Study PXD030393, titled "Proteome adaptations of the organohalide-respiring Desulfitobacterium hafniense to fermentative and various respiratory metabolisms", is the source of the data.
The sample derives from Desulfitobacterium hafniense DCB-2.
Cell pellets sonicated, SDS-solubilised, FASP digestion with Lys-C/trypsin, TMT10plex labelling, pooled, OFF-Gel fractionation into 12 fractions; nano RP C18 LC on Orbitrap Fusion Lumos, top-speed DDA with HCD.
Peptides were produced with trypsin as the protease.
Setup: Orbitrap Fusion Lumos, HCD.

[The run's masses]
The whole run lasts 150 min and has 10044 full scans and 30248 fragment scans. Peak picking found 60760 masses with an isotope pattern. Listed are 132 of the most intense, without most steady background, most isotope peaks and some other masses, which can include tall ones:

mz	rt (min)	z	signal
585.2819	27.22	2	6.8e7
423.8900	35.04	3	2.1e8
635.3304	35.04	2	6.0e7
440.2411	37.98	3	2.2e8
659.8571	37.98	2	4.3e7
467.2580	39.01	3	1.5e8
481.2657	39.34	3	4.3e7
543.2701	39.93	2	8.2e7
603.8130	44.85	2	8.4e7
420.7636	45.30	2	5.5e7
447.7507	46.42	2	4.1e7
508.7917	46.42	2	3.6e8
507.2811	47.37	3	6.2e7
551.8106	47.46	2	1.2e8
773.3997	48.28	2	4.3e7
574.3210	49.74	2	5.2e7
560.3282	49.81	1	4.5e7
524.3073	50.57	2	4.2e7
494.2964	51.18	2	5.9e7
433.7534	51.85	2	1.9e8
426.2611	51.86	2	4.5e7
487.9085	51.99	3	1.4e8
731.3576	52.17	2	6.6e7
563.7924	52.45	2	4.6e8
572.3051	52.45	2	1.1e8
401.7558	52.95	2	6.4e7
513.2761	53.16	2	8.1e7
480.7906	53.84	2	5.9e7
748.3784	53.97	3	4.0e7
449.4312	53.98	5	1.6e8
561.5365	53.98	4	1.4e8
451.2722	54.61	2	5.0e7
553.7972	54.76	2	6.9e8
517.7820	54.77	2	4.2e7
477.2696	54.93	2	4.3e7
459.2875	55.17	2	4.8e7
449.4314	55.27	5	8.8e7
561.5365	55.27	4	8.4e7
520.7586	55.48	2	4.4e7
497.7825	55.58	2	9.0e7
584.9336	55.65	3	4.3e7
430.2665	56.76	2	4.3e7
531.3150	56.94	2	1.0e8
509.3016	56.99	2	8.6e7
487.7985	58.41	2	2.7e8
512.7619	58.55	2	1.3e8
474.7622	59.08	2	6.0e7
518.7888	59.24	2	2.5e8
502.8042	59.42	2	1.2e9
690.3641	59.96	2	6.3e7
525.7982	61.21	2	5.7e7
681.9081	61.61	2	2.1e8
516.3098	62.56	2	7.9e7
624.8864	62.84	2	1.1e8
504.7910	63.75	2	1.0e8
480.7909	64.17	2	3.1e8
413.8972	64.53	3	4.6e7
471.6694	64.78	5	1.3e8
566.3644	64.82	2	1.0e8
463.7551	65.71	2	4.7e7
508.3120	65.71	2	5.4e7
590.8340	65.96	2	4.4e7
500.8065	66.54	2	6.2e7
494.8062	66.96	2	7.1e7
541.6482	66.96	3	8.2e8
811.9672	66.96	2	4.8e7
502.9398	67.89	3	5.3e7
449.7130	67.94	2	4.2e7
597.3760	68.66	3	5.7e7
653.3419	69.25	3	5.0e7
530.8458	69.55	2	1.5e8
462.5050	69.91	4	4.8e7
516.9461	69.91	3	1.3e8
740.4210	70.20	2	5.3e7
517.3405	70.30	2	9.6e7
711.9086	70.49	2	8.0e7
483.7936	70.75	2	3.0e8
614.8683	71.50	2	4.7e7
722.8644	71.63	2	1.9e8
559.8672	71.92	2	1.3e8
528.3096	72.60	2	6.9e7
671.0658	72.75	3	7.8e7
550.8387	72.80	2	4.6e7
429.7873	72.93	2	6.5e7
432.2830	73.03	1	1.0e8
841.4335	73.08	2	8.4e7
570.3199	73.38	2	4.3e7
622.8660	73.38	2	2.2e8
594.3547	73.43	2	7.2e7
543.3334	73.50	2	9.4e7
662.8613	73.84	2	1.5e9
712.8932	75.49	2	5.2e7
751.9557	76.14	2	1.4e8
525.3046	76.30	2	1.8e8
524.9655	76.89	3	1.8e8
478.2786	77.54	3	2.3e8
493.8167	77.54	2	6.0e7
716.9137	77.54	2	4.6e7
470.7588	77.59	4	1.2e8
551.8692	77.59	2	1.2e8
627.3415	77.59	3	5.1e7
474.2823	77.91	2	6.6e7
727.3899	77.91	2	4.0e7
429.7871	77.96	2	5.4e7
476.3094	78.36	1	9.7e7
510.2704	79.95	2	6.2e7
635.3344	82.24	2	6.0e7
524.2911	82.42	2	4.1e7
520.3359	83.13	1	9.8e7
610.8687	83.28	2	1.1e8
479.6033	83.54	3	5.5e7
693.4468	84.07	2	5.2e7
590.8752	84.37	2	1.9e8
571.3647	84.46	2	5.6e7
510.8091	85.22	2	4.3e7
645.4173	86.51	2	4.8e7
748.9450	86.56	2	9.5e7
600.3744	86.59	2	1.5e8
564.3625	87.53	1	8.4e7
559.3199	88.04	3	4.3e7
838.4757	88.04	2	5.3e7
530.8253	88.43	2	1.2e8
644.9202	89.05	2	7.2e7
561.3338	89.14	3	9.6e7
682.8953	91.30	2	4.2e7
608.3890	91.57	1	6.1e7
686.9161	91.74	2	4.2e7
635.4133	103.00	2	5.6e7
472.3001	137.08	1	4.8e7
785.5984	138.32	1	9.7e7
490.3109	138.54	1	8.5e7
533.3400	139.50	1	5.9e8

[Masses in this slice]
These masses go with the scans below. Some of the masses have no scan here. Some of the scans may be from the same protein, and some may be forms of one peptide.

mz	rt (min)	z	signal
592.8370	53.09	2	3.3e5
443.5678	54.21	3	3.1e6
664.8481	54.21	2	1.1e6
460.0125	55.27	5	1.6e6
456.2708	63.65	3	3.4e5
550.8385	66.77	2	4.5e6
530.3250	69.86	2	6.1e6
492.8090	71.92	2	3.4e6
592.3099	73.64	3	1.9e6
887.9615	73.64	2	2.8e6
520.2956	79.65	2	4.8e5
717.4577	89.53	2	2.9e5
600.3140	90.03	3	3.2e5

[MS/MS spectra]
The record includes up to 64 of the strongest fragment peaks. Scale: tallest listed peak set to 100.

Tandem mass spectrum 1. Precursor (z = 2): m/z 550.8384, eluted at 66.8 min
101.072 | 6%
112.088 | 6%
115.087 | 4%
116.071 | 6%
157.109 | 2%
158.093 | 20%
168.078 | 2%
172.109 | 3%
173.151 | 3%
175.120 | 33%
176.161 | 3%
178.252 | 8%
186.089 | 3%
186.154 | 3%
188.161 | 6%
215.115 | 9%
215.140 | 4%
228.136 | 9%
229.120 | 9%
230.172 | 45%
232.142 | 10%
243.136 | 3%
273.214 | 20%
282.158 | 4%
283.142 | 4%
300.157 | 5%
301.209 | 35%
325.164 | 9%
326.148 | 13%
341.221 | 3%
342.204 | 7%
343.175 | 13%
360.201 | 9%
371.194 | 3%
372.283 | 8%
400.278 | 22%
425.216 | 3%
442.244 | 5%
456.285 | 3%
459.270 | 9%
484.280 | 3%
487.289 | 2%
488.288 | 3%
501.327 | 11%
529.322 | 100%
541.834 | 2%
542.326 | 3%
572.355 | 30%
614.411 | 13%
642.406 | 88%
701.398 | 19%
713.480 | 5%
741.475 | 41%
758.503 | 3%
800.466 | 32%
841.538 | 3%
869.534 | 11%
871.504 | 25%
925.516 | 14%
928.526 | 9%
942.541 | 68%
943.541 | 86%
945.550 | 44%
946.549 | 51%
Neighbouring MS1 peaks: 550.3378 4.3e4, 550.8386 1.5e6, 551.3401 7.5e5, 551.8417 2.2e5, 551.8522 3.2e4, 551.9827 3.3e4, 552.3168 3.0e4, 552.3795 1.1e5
Best hit: [+229.1629]-AVEIVQGR (99%)
Peak labels:
101.072 | 6% Imm-Q
112.088 | 6% Imm-R-NH3
115.087 | 4% n/a
116.071 | 6% n/a
157.109 | 2% y(1)-H2O
158.093 | 20% y(1)-NH3
168.078 | 2% n/a
172.109 | 3% n/a
173.151 | 3% n/a
175.120 | 33% y(1)
176.161 | 3% n/a
178.252 | 8% n/a
186.089 | 3% internal-QG
186.154 | 3% n/a
188.161 | 6% n/a
215.115 | 9% y(2)-NH3
215.140 | 4% internal-EI-CO
228.136 | 9% internal-VQ
229.120 | 9% internal-VE
230.172 | 45% intact tag
232.142 | 10% y(2)
243.136 | 3% internal-EI
273.214 | 20% a(1)
282.158 | 4% n/a
283.142 | 4% n/a
300.157 | 5% n/a
301.209 | 35% b(1)
325.164 | 9% n/a
326.148 | 13% n/a
341.221 | 3% internal-IVQ
342.204 | 7% internal-VEI
343.175 | 13% y(3)-NH3
360.201 | 9% y(3)
371.194 | 3% n/a
372.283 | 8% a(2)
400.278 | 22% b(2)
425.216 | 3% n/a
442.244 | 5% y(4)-NH3
456.285 | 3% n/a
459.270 | 9% y(4)
484.280 | 3% n/a
487.289 | 2% n/a
488.288 | 3% n/a
501.327 | 11% a(3)
529.322 | 100% b(3)
541.834 | 2% precursor-H2O²⁺
542.326 | 3% precursor-NH3²⁺
572.355 | 30% y(5)
614.411 | 13% a(4)
642.406 | 88% b(4)
701.398 | 19% y(6)
713.480 | 5% a(5)
741.475 | 41% b(5)
758.503 | 3% n/a
800.466 | 32% y(7)
841.538 | 3% a(6)
869.534 | 11% b(6)
871.504 | 25% n/a
925.516 | 14% n/a
928.526 | 9% n/a
942.541 | 68% n/a
943.541 | 86% n/a
945.550 | 44% n/a
946.549 | 51% n/a

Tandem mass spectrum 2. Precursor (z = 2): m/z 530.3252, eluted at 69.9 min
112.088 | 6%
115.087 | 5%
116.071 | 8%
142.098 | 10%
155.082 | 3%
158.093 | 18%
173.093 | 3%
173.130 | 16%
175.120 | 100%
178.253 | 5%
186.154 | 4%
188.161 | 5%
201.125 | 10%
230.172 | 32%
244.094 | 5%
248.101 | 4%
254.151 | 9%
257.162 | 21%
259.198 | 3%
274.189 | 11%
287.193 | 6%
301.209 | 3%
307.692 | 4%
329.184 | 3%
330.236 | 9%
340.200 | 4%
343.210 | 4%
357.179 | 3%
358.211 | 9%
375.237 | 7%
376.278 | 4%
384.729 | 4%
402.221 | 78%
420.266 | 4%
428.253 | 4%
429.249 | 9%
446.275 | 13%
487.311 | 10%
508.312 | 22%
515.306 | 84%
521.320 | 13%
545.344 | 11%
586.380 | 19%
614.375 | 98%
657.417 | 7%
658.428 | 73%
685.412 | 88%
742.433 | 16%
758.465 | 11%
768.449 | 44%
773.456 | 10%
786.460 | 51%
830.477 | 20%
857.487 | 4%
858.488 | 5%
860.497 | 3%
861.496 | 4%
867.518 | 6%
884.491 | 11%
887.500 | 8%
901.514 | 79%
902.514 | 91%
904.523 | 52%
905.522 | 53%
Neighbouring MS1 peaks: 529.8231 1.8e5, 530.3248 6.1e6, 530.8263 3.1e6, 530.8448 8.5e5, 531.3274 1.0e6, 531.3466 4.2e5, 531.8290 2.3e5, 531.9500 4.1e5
Best hit: [+229.1629]-GDLVATVR (99%)
Peak labels:
112.088 | 6% Imm-R-NH3
115.087 | 5% n/a
116.071 | 8% n/a
142.098 | 10% n/a
155.082 | 3% internal-AT-H2O
158.093 | 18% y(1)-NH3
173.093 | 3% internal-AT
173.130 | 16% internal-TV-CO
175.120 | 100% y(1)
178.253 | 5% n/a
186.154 | 4% n/a
188.161 | 5% n/a
201.125 | 10% internal-TV
230.172 | 32% intact tag
244.094 | 5% n/a
248.101 | 4% n/a
254.151 | 9% n/a
257.162 | 21% y(2)-NH3
259.198 | 3% a(1)
274.189 | 11% y(2)
287.193 | 6% b(1)
301.209 | 3% n/a
307.692 | 4% n/a
329.184 | 3% n/a
330.236 | 9% n/a
340.200 | 4% n/a
343.210 | 4% n/a
357.179 | 3% n/a
358.211 | 9% y(3)-NH3
375.237 | 7% y(3)
376.278 | 4% n/a
384.729 | 4% n/a
402.221 | 78% b(2)
420.266 | 4% n/a
428.253 | 4% n/a
429.249 | 9% y(4)-NH3
446.275 | 13% y(4)
487.311 | 10% a(3)
508.312 | 22% n/a
515.306 | 84% b(3)
521.320 | 13% precursor-H2O²⁺
545.344 | 11% y(5)
586.380 | 19% a(4)
614.375 | 98% b(4)
657.417 | 7% a(5)
658.428 | 73% y(6)
685.412 | 88% b(5)
742.433 | 16% n/a
758.465 | 11% a(6)
768.449 | 44% b(6)-H2O
773.456 | 10% y(7)
786.460 | 51% b(6)
830.477 | 20% n/a
857.487 | 4% n/a
858.488 | 5% n/a
860.497 | 3% n/a
861.496 | 4% n/a
867.518 | 6% b(7)-H2O
884.491 | 11% n/a
887.500 | 8% n/a
901.514 | 79% n/a
902.514 | 91% n/a
904.523 | 52% n/a
905.522 | 53% n/a

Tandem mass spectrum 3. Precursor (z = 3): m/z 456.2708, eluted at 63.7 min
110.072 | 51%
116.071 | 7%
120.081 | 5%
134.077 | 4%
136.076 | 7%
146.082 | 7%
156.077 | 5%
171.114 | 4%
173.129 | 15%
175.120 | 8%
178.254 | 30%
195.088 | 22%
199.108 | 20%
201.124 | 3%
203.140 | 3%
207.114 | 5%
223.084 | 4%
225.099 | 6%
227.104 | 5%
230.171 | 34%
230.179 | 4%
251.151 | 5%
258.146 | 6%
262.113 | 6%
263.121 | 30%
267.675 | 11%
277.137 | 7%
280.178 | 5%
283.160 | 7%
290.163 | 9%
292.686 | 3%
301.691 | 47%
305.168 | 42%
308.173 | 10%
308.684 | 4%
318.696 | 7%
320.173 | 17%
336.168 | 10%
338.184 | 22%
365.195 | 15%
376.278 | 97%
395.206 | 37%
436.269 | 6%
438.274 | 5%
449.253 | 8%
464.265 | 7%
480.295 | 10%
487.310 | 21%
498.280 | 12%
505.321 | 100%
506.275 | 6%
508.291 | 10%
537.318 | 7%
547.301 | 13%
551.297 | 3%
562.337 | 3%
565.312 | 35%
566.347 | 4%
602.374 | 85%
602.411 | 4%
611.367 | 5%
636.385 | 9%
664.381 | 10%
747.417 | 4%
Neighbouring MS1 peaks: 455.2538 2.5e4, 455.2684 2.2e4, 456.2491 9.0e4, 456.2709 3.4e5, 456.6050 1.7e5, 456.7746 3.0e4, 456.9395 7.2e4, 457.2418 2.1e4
Best hit: SLHGIGVTPEK[+229.1629] (99%)
Peak labels:
110.072 | 51% Imm-H
116.071 | 7% n/a
120.081 | 5% n/a
134.077 | 4% n/a
136.076 | 7% n/a
146.082 | 7% n/a
156.077 | 5% n/a
171.114 | 4% internal-GI
173.129 | 15% a(2)
175.120 | 8% n/a
178.254 | 30% n/a
195.088 | 22% internal-HG
199.108 | 20% internal-TP
201.124 | 3% b(2)
203.140 | 3% n/a
207.114 | 5% n/a
223.084 | 4% n/a
225.099 | 6% n/a
227.104 | 5% internal-PE
230.171 | 34% intact tag
230.179 | 4% n/a
251.151 | 5% internal-LH
258.146 | 6% internal-GVT
262.113 | 6% n/a
263.121 | 30% n/a
267.675 | 11% n/a
277.137 | 7% n/a
280.178 | 5% n/a
283.160 | 7% b(6)²⁺
290.163 | 9% n/a
292.686 | 3% y(3)-H2O²⁺
301.691 | 47% y(3)²⁺
305.168 | 42% n/a
308.173 | 10% internal-LHG
308.684 | 4% n/a
318.696 | 7% n/a
320.173 | 17% b(3)-H2O
336.168 | 10% n/a
338.184 | 22% b(3)
365.195 | 15% internal-HGIG
376.278 | 97% y(1)
395.206 | 37% b(4)
436.269 | 6% n/a
438.274 | 5% n/a
449.253 | 8% n/a
464.265 | 7% n/a
480.295 | 10% a(5)
487.310 | 21% y(2)-H2O
498.280 | 12% n/a
505.321 | 100% y(2)
506.275 | 6% n/a
508.291 | 10% b(5)
537.318 | 7% a(6)
547.301 | 13% b(6)-H2O
551.297 | 3% n/a
562.337 | 3% n/a
565.312 | 35% b(6)
566.347 | 4% n/a
602.374 | 85% y(3)
602.411 | 4% n/a
611.367 | 5% n/a
636.385 | 9% a(7)
664.381 | 10% b(7)
747.417 | 4% b(8)-H2O

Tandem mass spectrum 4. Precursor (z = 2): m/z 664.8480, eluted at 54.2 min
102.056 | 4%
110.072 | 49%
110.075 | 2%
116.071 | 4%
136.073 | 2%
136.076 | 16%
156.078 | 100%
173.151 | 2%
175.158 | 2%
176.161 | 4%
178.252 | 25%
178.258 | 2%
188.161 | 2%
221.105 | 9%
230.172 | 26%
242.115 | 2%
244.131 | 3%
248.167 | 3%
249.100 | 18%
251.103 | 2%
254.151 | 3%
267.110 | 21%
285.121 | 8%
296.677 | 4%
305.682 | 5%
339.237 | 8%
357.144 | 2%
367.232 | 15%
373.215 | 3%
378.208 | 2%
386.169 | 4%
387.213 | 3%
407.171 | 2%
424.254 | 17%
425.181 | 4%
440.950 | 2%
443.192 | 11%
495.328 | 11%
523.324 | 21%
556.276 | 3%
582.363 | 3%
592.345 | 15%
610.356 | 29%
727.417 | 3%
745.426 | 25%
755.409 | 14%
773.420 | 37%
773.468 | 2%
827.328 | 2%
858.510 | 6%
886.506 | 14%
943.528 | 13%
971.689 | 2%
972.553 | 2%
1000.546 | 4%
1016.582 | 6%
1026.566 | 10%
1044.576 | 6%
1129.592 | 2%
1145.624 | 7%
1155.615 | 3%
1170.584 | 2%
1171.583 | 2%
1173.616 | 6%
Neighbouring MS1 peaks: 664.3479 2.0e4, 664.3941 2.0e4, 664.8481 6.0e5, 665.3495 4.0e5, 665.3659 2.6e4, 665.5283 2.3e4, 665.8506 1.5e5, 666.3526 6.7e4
Best hit: [+229.1629]-HGVSYIGTEH (99%)
Peak labels:
102.056 | 4% Imm-E
110.072 | 49% Imm-H
110.075 | 2% n/a
116.071 | 4% n/a
136.073 | 2% n/a
136.076 | 16% Imm-Y
156.078 | 100% y(1)
173.151 | 2% n/a
175.158 | 2% n/a
176.161 | 4% n/a
178.252 | 25% n/a
178.258 | 2% n/a
188.161 | 2% n/a
221.105 | 9% n/a
230.172 | 26% intact tag
242.115 | 2% n/a
244.131 | 3% internal-GVS
248.167 | 3% n/a
249.100 | 18% n/a
251.103 | 2% internal-SY
254.151 | 3% n/a
267.110 | 21% y(2)-H2O
285.121 | 8% y(2)
296.677 | 4% n/a
305.682 | 5% n/a
339.237 | 8% a(1)
357.144 | 2% n/a
367.232 | 15% b(1)
373.215 | 3% n/a
378.208 | 2% b(5)-H2O²⁺
386.169 | 4% y(3)
387.213 | 3% b(5)²⁺
407.171 | 2% n/a
424.254 | 17% b(2)
425.181 | 4% y(4)-H2O
440.950 | 2% n/a
443.192 | 11% y(4)
495.328 | 11% a(3)
523.324 | 21% b(3)
556.276 | 3% y(5)
582.363 | 3% a(4)
592.345 | 15% b(4)-H2O
610.356 | 29% b(4)
727.417 | 3% n/a
745.426 | 25% a(5)
755.409 | 14% b(5)-H2O
773.420 | 37% b(5)
773.468 | 2% n/a
827.328 | 2% n/a
858.510 | 6% a(6)
886.506 | 14% b(6)
943.528 | 13% b(7)
971.689 | 2% n/a
972.553 | 2% n/a
1000.546 | 4% n/a
1016.582 | 6% a(8)
1026.566 | 10% b(8)-H2O
1044.576 | 6% b(8)
1129.592 | 2% n/a
1145.624 | 7% a(9)
1155.615 | 3% b(9)-H2O
1170.584 | 2% n/a
1171.583 | 2% n/a
1173.616 | 6% b(9)

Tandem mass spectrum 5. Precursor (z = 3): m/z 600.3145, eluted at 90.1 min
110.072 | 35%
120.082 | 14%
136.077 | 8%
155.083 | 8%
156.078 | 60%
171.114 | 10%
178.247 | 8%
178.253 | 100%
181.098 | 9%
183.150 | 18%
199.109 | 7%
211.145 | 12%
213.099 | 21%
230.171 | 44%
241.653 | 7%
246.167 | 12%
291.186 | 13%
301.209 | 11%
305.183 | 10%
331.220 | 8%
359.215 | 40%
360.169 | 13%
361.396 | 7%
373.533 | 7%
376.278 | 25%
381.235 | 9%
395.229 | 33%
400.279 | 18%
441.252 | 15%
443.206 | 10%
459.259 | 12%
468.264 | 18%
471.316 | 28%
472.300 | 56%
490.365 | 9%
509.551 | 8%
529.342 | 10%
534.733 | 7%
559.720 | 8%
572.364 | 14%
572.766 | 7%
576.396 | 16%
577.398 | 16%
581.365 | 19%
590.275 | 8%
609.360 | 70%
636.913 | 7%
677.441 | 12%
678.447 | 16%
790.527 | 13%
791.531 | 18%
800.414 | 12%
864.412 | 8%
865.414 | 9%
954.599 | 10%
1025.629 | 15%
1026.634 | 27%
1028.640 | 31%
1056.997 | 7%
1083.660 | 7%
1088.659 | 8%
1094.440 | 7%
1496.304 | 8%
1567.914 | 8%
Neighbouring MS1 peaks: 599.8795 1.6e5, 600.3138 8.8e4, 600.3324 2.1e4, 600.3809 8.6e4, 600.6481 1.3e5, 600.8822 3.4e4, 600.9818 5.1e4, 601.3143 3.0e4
Best hit: [+229.1629]-ELHPTQPLFM[+15.9949]FGH (90%); alternatively [+229.1629]-ELHPTQP[+15.9949]LFMFGH (10%)
Peak labels for the first candidate:
110.072 | 35% Imm-H
120.082 | 14% Imm-F
136.077 | 8% n/a
155.083 | 8% n/a
156.078 | 60% y(1)
171.114 | 10% n/a
178.247 | 8% n/a
178.253 | 100% n/a
181.098 | 9% n/a
183.150 | 18% n/a
199.109 | 7% n/a
211.145 | 12% n/a
213.099 | 21% y(2)
230.171 | 44% intact tag
241.653 | 7% n/a
246.167 | 12% n/a
291.186 | 13% n/a
301.209 | 11% n/a
305.183 | 10% b(3)²⁺
331.220 | 8% a(1)
359.215 | 40% b(1)
360.169 | 13% y(3)
361.396 | 7% n/a
373.533 | 7% n/a
376.278 | 25% n/a
381.235 | 9% n/a
395.229 | 33% b(5)-H2O²⁺
400.279 | 18% n/a
441.252 | 15% n/a
443.206 | 10% y(4)-CH4SO
459.259 | 12% b(6)-H2O²⁺
468.264 | 18% b(6)²⁺
471.316 | 28% n/a
472.300 | 56% b(2)
490.365 | 9% n/a
509.551 | 8% n/a
529.342 | 10% n/a
534.733 | 7% n/a
559.720 | 8% n/a
572.364 | 14% n/a
572.766 | 7% n/a
576.396 | 16% n/a
577.398 | 16% n/a
581.365 | 19% a(3)
590.275 | 8% y(5)-CH4SO
609.360 | 70% b(3)
636.913 | 7% n/a
677.441 | 12% n/a
678.447 | 16% n/a
790.527 | 13% n/a
791.531 | 18% n/a
800.414 | 12% y(7)-CH4SO
864.412 | 8% y(7)
865.414 | 9% y(7) iso1
954.599 | 10% n/a
1025.629 | 15% n/a
1026.634 | 27% n/a
1028.640 | 31% n/a
1056.997 | 7% n/a
1083.660 | 7% n/a
1088.659 | 8% n/a
1094.440 | 7% n/a
1496.304 | 8% n/a
1567.914 | 8% n/a

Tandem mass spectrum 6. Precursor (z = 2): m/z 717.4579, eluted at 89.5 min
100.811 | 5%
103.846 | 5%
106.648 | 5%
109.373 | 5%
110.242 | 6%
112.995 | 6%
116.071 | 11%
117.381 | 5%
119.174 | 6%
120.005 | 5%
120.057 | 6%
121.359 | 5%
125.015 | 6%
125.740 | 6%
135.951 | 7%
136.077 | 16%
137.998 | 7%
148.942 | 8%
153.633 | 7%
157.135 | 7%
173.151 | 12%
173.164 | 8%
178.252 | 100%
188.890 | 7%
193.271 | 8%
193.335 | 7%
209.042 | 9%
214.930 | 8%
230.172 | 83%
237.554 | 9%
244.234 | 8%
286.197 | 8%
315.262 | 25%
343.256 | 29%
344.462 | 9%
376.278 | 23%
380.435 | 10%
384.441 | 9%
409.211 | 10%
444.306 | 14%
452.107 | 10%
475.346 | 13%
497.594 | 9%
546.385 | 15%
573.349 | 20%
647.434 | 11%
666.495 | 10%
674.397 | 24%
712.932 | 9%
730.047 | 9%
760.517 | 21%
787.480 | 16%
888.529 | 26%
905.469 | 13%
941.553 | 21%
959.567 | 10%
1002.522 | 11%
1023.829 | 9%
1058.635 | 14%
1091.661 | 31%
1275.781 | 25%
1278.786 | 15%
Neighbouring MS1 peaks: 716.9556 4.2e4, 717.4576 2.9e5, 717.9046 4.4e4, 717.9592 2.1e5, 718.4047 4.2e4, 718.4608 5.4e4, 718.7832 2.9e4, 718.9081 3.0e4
Best hit: [+229.1629]-ITETLTAVK[+229.1629] (99%)
Peak labels:
100.811 | 5% n/a
103.846 | 5% n/a
106.648 | 5% n/a
109.373 | 5% n/a
110.242 | 6% n/a
112.995 | 6% n/a
116.071 | 11% n/a
117.381 | 5% n/a
119.174 | 6% n/a
120.005 | 5% n/a
120.057 | 6% n/a
121.359 | 5% n/a
125.015 | 6% n/a
125.740 | 6% n/a
135.951 | 7% n/a
136.077 | 16% n/a
137.998 | 7% n/a
148.942 | 8% n/a
153.633 | 7% n/a
157.135 | 7% n/a
173.151 | 12% n/a
173.164 | 8% n/a
178.252 | 100% n/a
188.890 | 7% n/a
193.271 | 8% n/a
193.335 | 7% n/a
209.042 | 9% n/a
214.930 | 8% n/a
230.172 | 83% intact tag
237.554 | 9% n/a
244.234 | 8% n/a
286.197 | 8% n/a
315.262 | 25% a(1)
343.256 | 29% b(1)
344.462 | 9% n/a
376.278 | 23% y(1)
380.435 | 10% n/a
384.441 | 9% n/a
409.211 | 10% n/a
444.306 | 14% b(2)
452.107 | 10% n/a
475.346 | 13% y(2)
497.594 | 9% n/a
546.385 | 15% y(3)
573.349 | 20% b(3)
647.434 | 11% y(4)
666.495 | 10% n/a
674.397 | 24% b(4)
712.932 | 9% n/a
730.047 | 9% n/a
760.517 | 21% y(5)
787.480 | 16% b(5)
888.529 | 26% b(6)
905.469 | 13% n/a
941.553 | 21% b(7)-H2O
959.567 | 10% b(7)
1002.522 | 11% n/a
1023.829 | 9% n/a
1058.635 | 14% b(8)
1091.661 | 31% y(8)
1275.781 | 25% n/a
1278.786 | 15% n/a

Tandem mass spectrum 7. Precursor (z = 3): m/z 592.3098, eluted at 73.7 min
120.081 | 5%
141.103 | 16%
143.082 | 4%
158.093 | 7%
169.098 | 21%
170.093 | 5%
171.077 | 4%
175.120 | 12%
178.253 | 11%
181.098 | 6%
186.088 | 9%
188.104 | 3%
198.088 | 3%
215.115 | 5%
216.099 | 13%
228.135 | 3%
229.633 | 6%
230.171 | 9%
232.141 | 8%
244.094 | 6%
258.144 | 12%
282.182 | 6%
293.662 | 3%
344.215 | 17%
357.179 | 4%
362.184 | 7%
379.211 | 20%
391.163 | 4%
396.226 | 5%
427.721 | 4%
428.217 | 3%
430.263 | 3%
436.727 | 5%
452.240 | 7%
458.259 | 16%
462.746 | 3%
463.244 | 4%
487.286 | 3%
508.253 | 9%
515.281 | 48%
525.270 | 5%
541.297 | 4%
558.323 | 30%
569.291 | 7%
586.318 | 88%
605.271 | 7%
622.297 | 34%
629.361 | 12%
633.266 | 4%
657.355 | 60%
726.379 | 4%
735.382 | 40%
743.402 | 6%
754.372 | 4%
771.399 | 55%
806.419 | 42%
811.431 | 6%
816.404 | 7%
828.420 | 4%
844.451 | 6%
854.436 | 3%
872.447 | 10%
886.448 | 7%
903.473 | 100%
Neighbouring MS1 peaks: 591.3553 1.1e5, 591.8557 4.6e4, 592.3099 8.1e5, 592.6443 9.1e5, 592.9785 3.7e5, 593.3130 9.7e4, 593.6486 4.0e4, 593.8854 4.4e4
Best hit: [+229.1629]-NNGAANTPALNEFGR (99%)
Peak labels:
120.081 | 5% Imm-F
141.103 | 16% internal-PA-CO
143.082 | 4% internal-AA
158.093 | 7% y(1)-NH3
169.098 | 21% internal-PA
170.093 | 5% n/a
171.077 | 4% n/a
175.120 | 12% y(1)
178.253 | 11% n/a
181.098 | 6% n/a
186.088 | 9% internal-AN
188.104 | 3% internal-NT-CO
198.088 | 3% internal-NT-H2O
215.115 | 5% y(2)-NH3
216.099 | 13% internal-NT
228.135 | 3% internal-LN
229.633 | 6% n/a
230.171 | 9% intact tag
232.141 | 8% y(2)
244.094 | 6% internal-NE
258.144 | 12% n/a
282.182 | 6% internal-PAL
293.662 | 3% n/a
344.215 | 17% b(1)
357.179 | 4% internal-LNE
362.184 | 7% y(3)-NH3
379.211 | 20% y(3)
391.163 | 4% internal-NEF
396.226 | 5% internal-PALN
427.721 | 4% n/a
428.217 | 3% internal-ALNE
430.263 | 3% a(2)
436.727 | 5% n/a
452.240 | 7% y(8)²⁺
458.259 | 16% b(2)
462.746 | 3% n/a
463.244 | 4% n/a
487.286 | 3% a(3)
508.253 | 9% y(4)
515.281 | 48% b(3)
525.270 | 5% internal-PALNE
541.297 | 4% n/a
558.323 | 30% a(4)
569.291 | 7% b(4)-NH3
586.318 | 88% b(4)
605.271 | 7% y(5)-NH3
622.297 | 34% y(5)
629.361 | 12% a(5)
633.266 | 4% n/a
657.355 | 60% b(5)
726.379 | 4% n/a
735.382 | 40% y(6)
743.402 | 6% a(6)
754.372 | 4% b(6)-NH3
771.399 | 55% b(6)
806.419 | 42% y(7)
811.431 | 6% n/a
816.404 | 7% n/a
828.420 | 4% n/a
844.451 | 6% a(7)
854.436 | 3% b(7)-H2O
872.447 | 10% b(7)
886.448 | 7% y(8)-NH3
903.473 | 100% y(8)

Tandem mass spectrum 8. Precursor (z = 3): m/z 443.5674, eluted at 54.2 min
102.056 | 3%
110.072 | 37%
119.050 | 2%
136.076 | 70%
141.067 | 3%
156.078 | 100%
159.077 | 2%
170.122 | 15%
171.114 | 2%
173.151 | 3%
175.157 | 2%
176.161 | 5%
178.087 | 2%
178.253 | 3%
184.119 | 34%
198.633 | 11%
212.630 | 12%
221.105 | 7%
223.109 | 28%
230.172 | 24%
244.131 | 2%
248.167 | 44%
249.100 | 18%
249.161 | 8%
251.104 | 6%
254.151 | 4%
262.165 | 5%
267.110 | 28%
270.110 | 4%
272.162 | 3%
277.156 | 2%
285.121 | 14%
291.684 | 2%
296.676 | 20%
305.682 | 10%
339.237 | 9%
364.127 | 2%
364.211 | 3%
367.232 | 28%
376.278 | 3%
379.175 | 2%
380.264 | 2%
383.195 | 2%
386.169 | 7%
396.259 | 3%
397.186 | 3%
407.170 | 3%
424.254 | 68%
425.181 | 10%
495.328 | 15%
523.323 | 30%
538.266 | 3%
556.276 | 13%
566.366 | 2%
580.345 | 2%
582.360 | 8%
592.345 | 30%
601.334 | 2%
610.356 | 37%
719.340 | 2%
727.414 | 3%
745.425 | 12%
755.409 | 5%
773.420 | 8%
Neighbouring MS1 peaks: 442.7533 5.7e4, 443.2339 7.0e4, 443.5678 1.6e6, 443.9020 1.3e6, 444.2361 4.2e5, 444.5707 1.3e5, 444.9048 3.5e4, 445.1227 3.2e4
The same neutral mass as scan 4, in a different charge state and at about the same time. Recurring here: scan 4's b(2), b(3), b(4), b(5), y(1), y(2), y(3) and y(5).
Best hit: [+229.1629]-HGVSYIGTEH (99%)
Peak labels:
102.056 | 3% Imm-E
110.072 | 37% Imm-H
119.050 | 2% n/a
136.076 | 70% Imm-Y
141.067 | 3% internal-GT-H2O
156.078 | 100% y(1)
159.077 | 2% internal-GT
170.122 | 15% n/a
171.114 | 2% internal-IG
173.151 | 3% n/a
175.157 | 2% n/a
176.161 | 5% n/a
178.087 | 2% n/a
178.253 | 3% n/a
184.119 | 34% b(1)²⁺
198.633 | 11% n/a
212.630 | 12% b(2)²⁺
221.105 | 7% n/a
223.109 | 28% internal-SY-CO
230.172 | 24% intact tag
244.131 | 2% internal-GVS
248.167 | 44% n/a
249.100 | 18% n/a
249.161 | 8% internal-YI-CO
251.104 | 6% internal-SY
254.151 | 4% internal-IGT-H2O
262.165 | 5% b(3)²⁺
267.110 | 28% y(2)-H2O
270.110 | 4% n/a
272.162 | 3% internal-IGT
277.156 | 2% internal-YI
285.121 | 14% y(2)
291.684 | 2% n/a
296.676 | 20% b(4)-H2O²⁺
305.682 | 10% b(4)²⁺
339.237 | 9% a(1)
364.127 | 2% n/a
364.211 | 3% n/a
367.232 | 28% b(1)
376.278 | 3% n/a
379.175 | 2% n/a
380.264 | 2% n/a
383.195 | 2% n/a
386.169 | 7% y(3)
396.259 | 3% a(2)
397.186 | 3% n/a
407.170 | 3% n/a
424.254 | 68% b(2)
425.181 | 10% y(4)-H2O
495.328 | 15% a(3)
523.323 | 30% b(3)
538.266 | 3% y(5)-H2O
556.276 | 13% y(5)
566.366 | 2% n/a
580.345 | 2% n/a
582.360 | 8% a(4)
592.345 | 30% b(4)-H2O
601.334 | 2% n/a
610.356 | 37% b(4)
719.340 | 2% y(6)
727.414 | 3% n/a
745.425 | 12% a(5)
755.409 | 5% b(5)-H2O
773.420 | 8% b(5)

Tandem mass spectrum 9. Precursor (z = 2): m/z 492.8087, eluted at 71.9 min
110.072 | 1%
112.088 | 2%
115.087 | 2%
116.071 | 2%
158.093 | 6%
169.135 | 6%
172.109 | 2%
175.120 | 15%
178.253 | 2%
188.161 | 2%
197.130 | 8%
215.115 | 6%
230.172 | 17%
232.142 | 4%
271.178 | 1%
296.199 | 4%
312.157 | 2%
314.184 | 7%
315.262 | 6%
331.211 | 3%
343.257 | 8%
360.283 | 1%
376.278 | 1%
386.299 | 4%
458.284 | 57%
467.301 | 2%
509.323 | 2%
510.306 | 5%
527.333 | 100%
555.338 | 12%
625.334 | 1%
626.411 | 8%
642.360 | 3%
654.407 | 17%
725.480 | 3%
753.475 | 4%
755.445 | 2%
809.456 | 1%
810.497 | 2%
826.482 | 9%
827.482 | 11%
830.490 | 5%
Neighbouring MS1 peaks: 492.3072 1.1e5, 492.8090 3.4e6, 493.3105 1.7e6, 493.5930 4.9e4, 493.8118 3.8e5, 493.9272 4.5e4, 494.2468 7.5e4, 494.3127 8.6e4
Best hit: [+229.1629]-LDPVVGR (99%)
Peak labels:
110.072 | 1% n/a
112.088 | 2% Imm-R-NH3
115.087 | 2% n/a
116.071 | 2% n/a
158.093 | 6% y(1)-NH3
169.135 | 6% internal-PV-CO
172.109 | 2% n/a
175.120 | 15% y(1)
178.253 | 2% n/a
188.161 | 2% n/a
197.130 | 8% internal-PV
215.115 | 6% y(2)-NH3
230.172 | 17% intact tag
232.142 | 4% y(2)
271.178 | 1% n/a
296.199 | 4% internal-PVV
312.157 | 2% internal-DPV
314.184 | 7% y(3)-NH3
315.262 | 6% a(1)
331.211 | 3% y(3)
343.257 | 8% b(1)
360.283 | 1% n/a
376.278 | 1% n/a
386.299 | 4% n/a
458.284 | 57% b(2)
467.301 | 2% n/a
509.323 | 2% n/a
510.306 | 5% y(5)-NH3
527.333 | 100% y(5)
555.338 | 12% b(3)
625.334 | 1% y(6)-NH3
626.411 | 8% a(4)
642.360 | 3% y(6)
654.407 | 17% b(4)
725.480 | 3% a(5)
753.475 | 4% b(5)
755.445 | 2% n/a
809.456 | 1% n/a
810.497 | 2% b(6)
826.482 | 9% n/a
827.482 | 11% n/a
830.490 | 5% n/a

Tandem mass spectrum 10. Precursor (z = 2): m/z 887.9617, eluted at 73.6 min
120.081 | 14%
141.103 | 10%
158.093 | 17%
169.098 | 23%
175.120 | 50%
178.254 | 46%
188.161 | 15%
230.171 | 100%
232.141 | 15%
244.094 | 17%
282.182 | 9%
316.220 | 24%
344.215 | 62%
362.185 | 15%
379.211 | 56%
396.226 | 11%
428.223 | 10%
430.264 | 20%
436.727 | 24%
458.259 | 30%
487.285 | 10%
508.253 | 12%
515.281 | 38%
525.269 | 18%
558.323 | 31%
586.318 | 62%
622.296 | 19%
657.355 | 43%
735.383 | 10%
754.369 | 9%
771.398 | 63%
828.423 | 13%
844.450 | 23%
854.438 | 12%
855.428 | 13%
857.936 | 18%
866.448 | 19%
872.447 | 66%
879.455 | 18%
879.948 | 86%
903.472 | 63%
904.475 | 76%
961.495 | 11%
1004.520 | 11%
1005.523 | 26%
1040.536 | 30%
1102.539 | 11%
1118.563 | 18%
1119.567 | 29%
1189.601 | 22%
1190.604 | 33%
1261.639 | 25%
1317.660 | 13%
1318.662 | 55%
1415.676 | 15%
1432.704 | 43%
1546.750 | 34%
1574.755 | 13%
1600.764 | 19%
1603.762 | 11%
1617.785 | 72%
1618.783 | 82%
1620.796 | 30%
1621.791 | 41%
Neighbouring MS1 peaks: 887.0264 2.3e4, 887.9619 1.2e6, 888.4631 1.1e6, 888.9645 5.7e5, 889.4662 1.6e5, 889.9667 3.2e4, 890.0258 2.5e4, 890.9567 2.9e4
Same neutral mass as scan 7, in a different charge state and at about the same time. Shared peaks include that scan's b(7), y(1), y(2), y(3), y(4), y(5), y(6) and y(8).
Best hit: [+229.1629]-NNGAANTPALNEFGR (99%)
Peak labels:
120.081 | 14% Imm-F
141.103 | 10% internal-PA-CO
158.093 | 17% y(1)-NH3
169.098 | 23% internal-PA
175.120 | 50% y(1)
178.254 | 46% n/a
188.161 | 15% n/a
230.171 | 100% intact tag
232.141 | 15% y(2)
244.094 | 17% internal-NE
282.182 | 9% internal-PAL
316.220 | 24% a(1)
344.215 | 62% b(1)
362.185 | 15% y(3)-NH3
379.211 | 56% y(3)
396.226 | 11% internal-PALN
428.223 | 10% n/a
430.264 | 20% a(2)
436.727 | 24% n/a
458.259 | 30% b(2)
487.285 | 10% a(3)
508.253 | 12% y(4)
515.281 | 38% b(3)
525.269 | 18% internal-PALNE
558.323 | 31% a(4)
586.318 | 62% b(4)
622.296 | 19% y(5)
657.355 | 43% b(5)
735.383 | 10% y(6)
754.369 | 9% b(6)-NH3
771.398 | 63% b(6)
828.423 | 13% n/a
844.450 | 23% a(7)
854.438 | 12% b(7)-H2O
855.428 | 13% n/a
857.936 | 18% n/a
866.448 | 19% n/a
872.447 | 66% b(7)
879.455 | 18% n/a
879.948 | 86% n/a
903.472 | 63% y(8)
904.475 | 76% n/a
961.495 | 11% n/a
1004.520 | 11% y(9)
1005.523 | 26% n/a
1040.536 | 30% b(9)
1102.539 | 11% n/a
1118.563 | 18% y(10)
1119.567 | 29% n/a
1189.601 | 22% y(11)
1190.604 | 33% n/a
1261.639 | 25% n/a
1317.660 | 13% y(13)
1318.662 | 55% n/a
1415.676 | 15% n/a
1432.704 | 43% n/a
1546.750 | 34% n/a
1574.755 | 13% n/a
1600.764 | 19% n/a
1603.762 | 11% n/a
1617.785 | 72% n/a
1618.783 | 82% n/a
1620.796 | 30% n/a
1621.791 | 41% n/a

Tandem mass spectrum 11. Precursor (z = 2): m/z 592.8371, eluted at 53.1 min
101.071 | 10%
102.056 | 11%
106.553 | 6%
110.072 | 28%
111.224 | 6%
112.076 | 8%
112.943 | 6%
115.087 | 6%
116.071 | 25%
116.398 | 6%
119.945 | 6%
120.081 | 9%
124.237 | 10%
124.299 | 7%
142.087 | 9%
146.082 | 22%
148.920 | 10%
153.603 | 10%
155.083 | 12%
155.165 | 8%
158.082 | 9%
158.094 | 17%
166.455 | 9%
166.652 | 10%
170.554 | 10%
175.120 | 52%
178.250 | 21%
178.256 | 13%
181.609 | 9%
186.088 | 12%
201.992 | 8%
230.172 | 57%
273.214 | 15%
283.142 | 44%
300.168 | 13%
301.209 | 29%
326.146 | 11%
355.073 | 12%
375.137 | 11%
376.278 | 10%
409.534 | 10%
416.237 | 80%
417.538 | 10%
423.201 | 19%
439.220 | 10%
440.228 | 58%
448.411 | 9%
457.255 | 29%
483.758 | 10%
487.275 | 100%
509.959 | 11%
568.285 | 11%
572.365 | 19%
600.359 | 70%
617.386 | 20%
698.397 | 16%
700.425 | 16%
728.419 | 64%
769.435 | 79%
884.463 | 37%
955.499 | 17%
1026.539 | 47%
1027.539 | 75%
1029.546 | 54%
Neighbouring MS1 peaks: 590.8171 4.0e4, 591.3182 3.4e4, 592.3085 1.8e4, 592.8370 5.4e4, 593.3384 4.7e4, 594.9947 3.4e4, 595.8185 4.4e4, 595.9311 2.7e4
Best hit: [+229.1629]-ADAIQPGQR (99%)
Peak labels:
101.071 | 10% Imm-Q
102.056 | 11% n/a
106.553 | 6% n/a
110.072 | 28% n/a
111.224 | 6% n/a
112.076 | 8% n/a
112.943 | 6% n/a
115.087 | 6% n/a
116.071 | 25% n/a
116.398 | 6% n/a
119.945 | 6% n/a
120.081 | 9% n/a
124.237 | 10% n/a
124.299 | 7% n/a
142.087 | 9% n/a
146.082 | 22% n/a
148.920 | 10% n/a
153.603 | 10% n/a
155.083 | 12% internal-PG
155.165 | 8% n/a
158.082 | 9% n/a
158.094 | 17% y(1)-NH3
166.455 | 9% n/a
166.652 | 10% n/a
170.554 | 10% n/a
175.120 | 52% y(1)
178.250 | 21% n/a
178.256 | 13% n/a
181.609 | 9% n/a
186.088 | 12% internal-GQ
201.992 | 8% n/a
230.172 | 57% intact tag
273.214 | 15% a(1)
283.142 | 44% internal-QPG
300.168 | 13% n/a
301.209 | 29% b(1)
326.146 | 11% n/a
355.073 | 12% n/a
375.137 | 11% n/a
376.278 | 10% n/a
409.534 | 10% n/a
416.237 | 80% b(2)
417.538 | 10% n/a
423.201 | 19% n/a
439.220 | 10% n/a
440.228 | 58% y(4)-NH3
448.411 | 9% n/a
457.255 | 29% y(4)
483.758 | 10% n/a
487.275 | 100% b(3)
509.959 | 11% n/a
568.285 | 11% y(5)-NH3
572.365 | 19% a(4)
600.359 | 70% b(4)
617.386 | 20% n/a
698.397 | 16% y(6)
700.425 | 16% a(5)
728.419 | 64% b(5)
769.435 | 79% y(7)
884.463 | 37% y(8)
955.499 | 17% n/a
1026.539 | 47% n/a
1027.539 | 75% n/a
1029.546 | 54% n/a

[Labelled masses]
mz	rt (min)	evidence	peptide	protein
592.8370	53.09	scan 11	[+229.1629]-ADAIQPGQR	apt
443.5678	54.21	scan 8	[+229.1629]-HGVSYIGTEH	ATPase AAA-2 domain protein (B8G1T3)
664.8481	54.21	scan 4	[+229.1629]-HGVSYIGTEH	ATPase AAA-2 domain protein (B8G1T3)
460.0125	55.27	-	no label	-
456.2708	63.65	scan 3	SLHGIGVTPEK[+229.1629]	ATPase AAA-2 domain protein (B8G1T3)
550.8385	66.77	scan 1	[+229.1629]-AVEIVQGR	Probable nicotinate-nucleotide pyrophosphorylase [carboxylating] (B8FZE3)
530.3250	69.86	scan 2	[+229.1629]-GDLVATVR	glmS
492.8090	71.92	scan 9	[+229.1629]-LDPVVGR	ATPase AAA-2 domain protein (B8G1T3)
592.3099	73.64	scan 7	[+229.1629]-NNGAANTPALNEFGR	ATPase AAA-2 domain protein (B8G1T3)
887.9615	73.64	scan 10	[+229.1629]-NNGAANTPALNEFGR	ATPase AAA-2 domain protein (B8G1T3)
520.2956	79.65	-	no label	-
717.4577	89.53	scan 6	[+229.1629]-ITETLTAVK[+229.1629]	nuoC
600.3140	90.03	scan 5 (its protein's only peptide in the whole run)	[+229.1629]-ELHPTQPLFM[+15.9949]FGH (site uncertain)	Acylglycerol lipase (B8G1R8) (rests on one peptide)

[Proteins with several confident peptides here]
- Scans 3, 4, 7, 8, 9 and 10: 4 peptides of ATPase AAA-2 domain protein (Dhaf_0389, B8G1T3). These scans cover residues 48-58, 97-106, 162-176 and 187-193 of its 826 residues.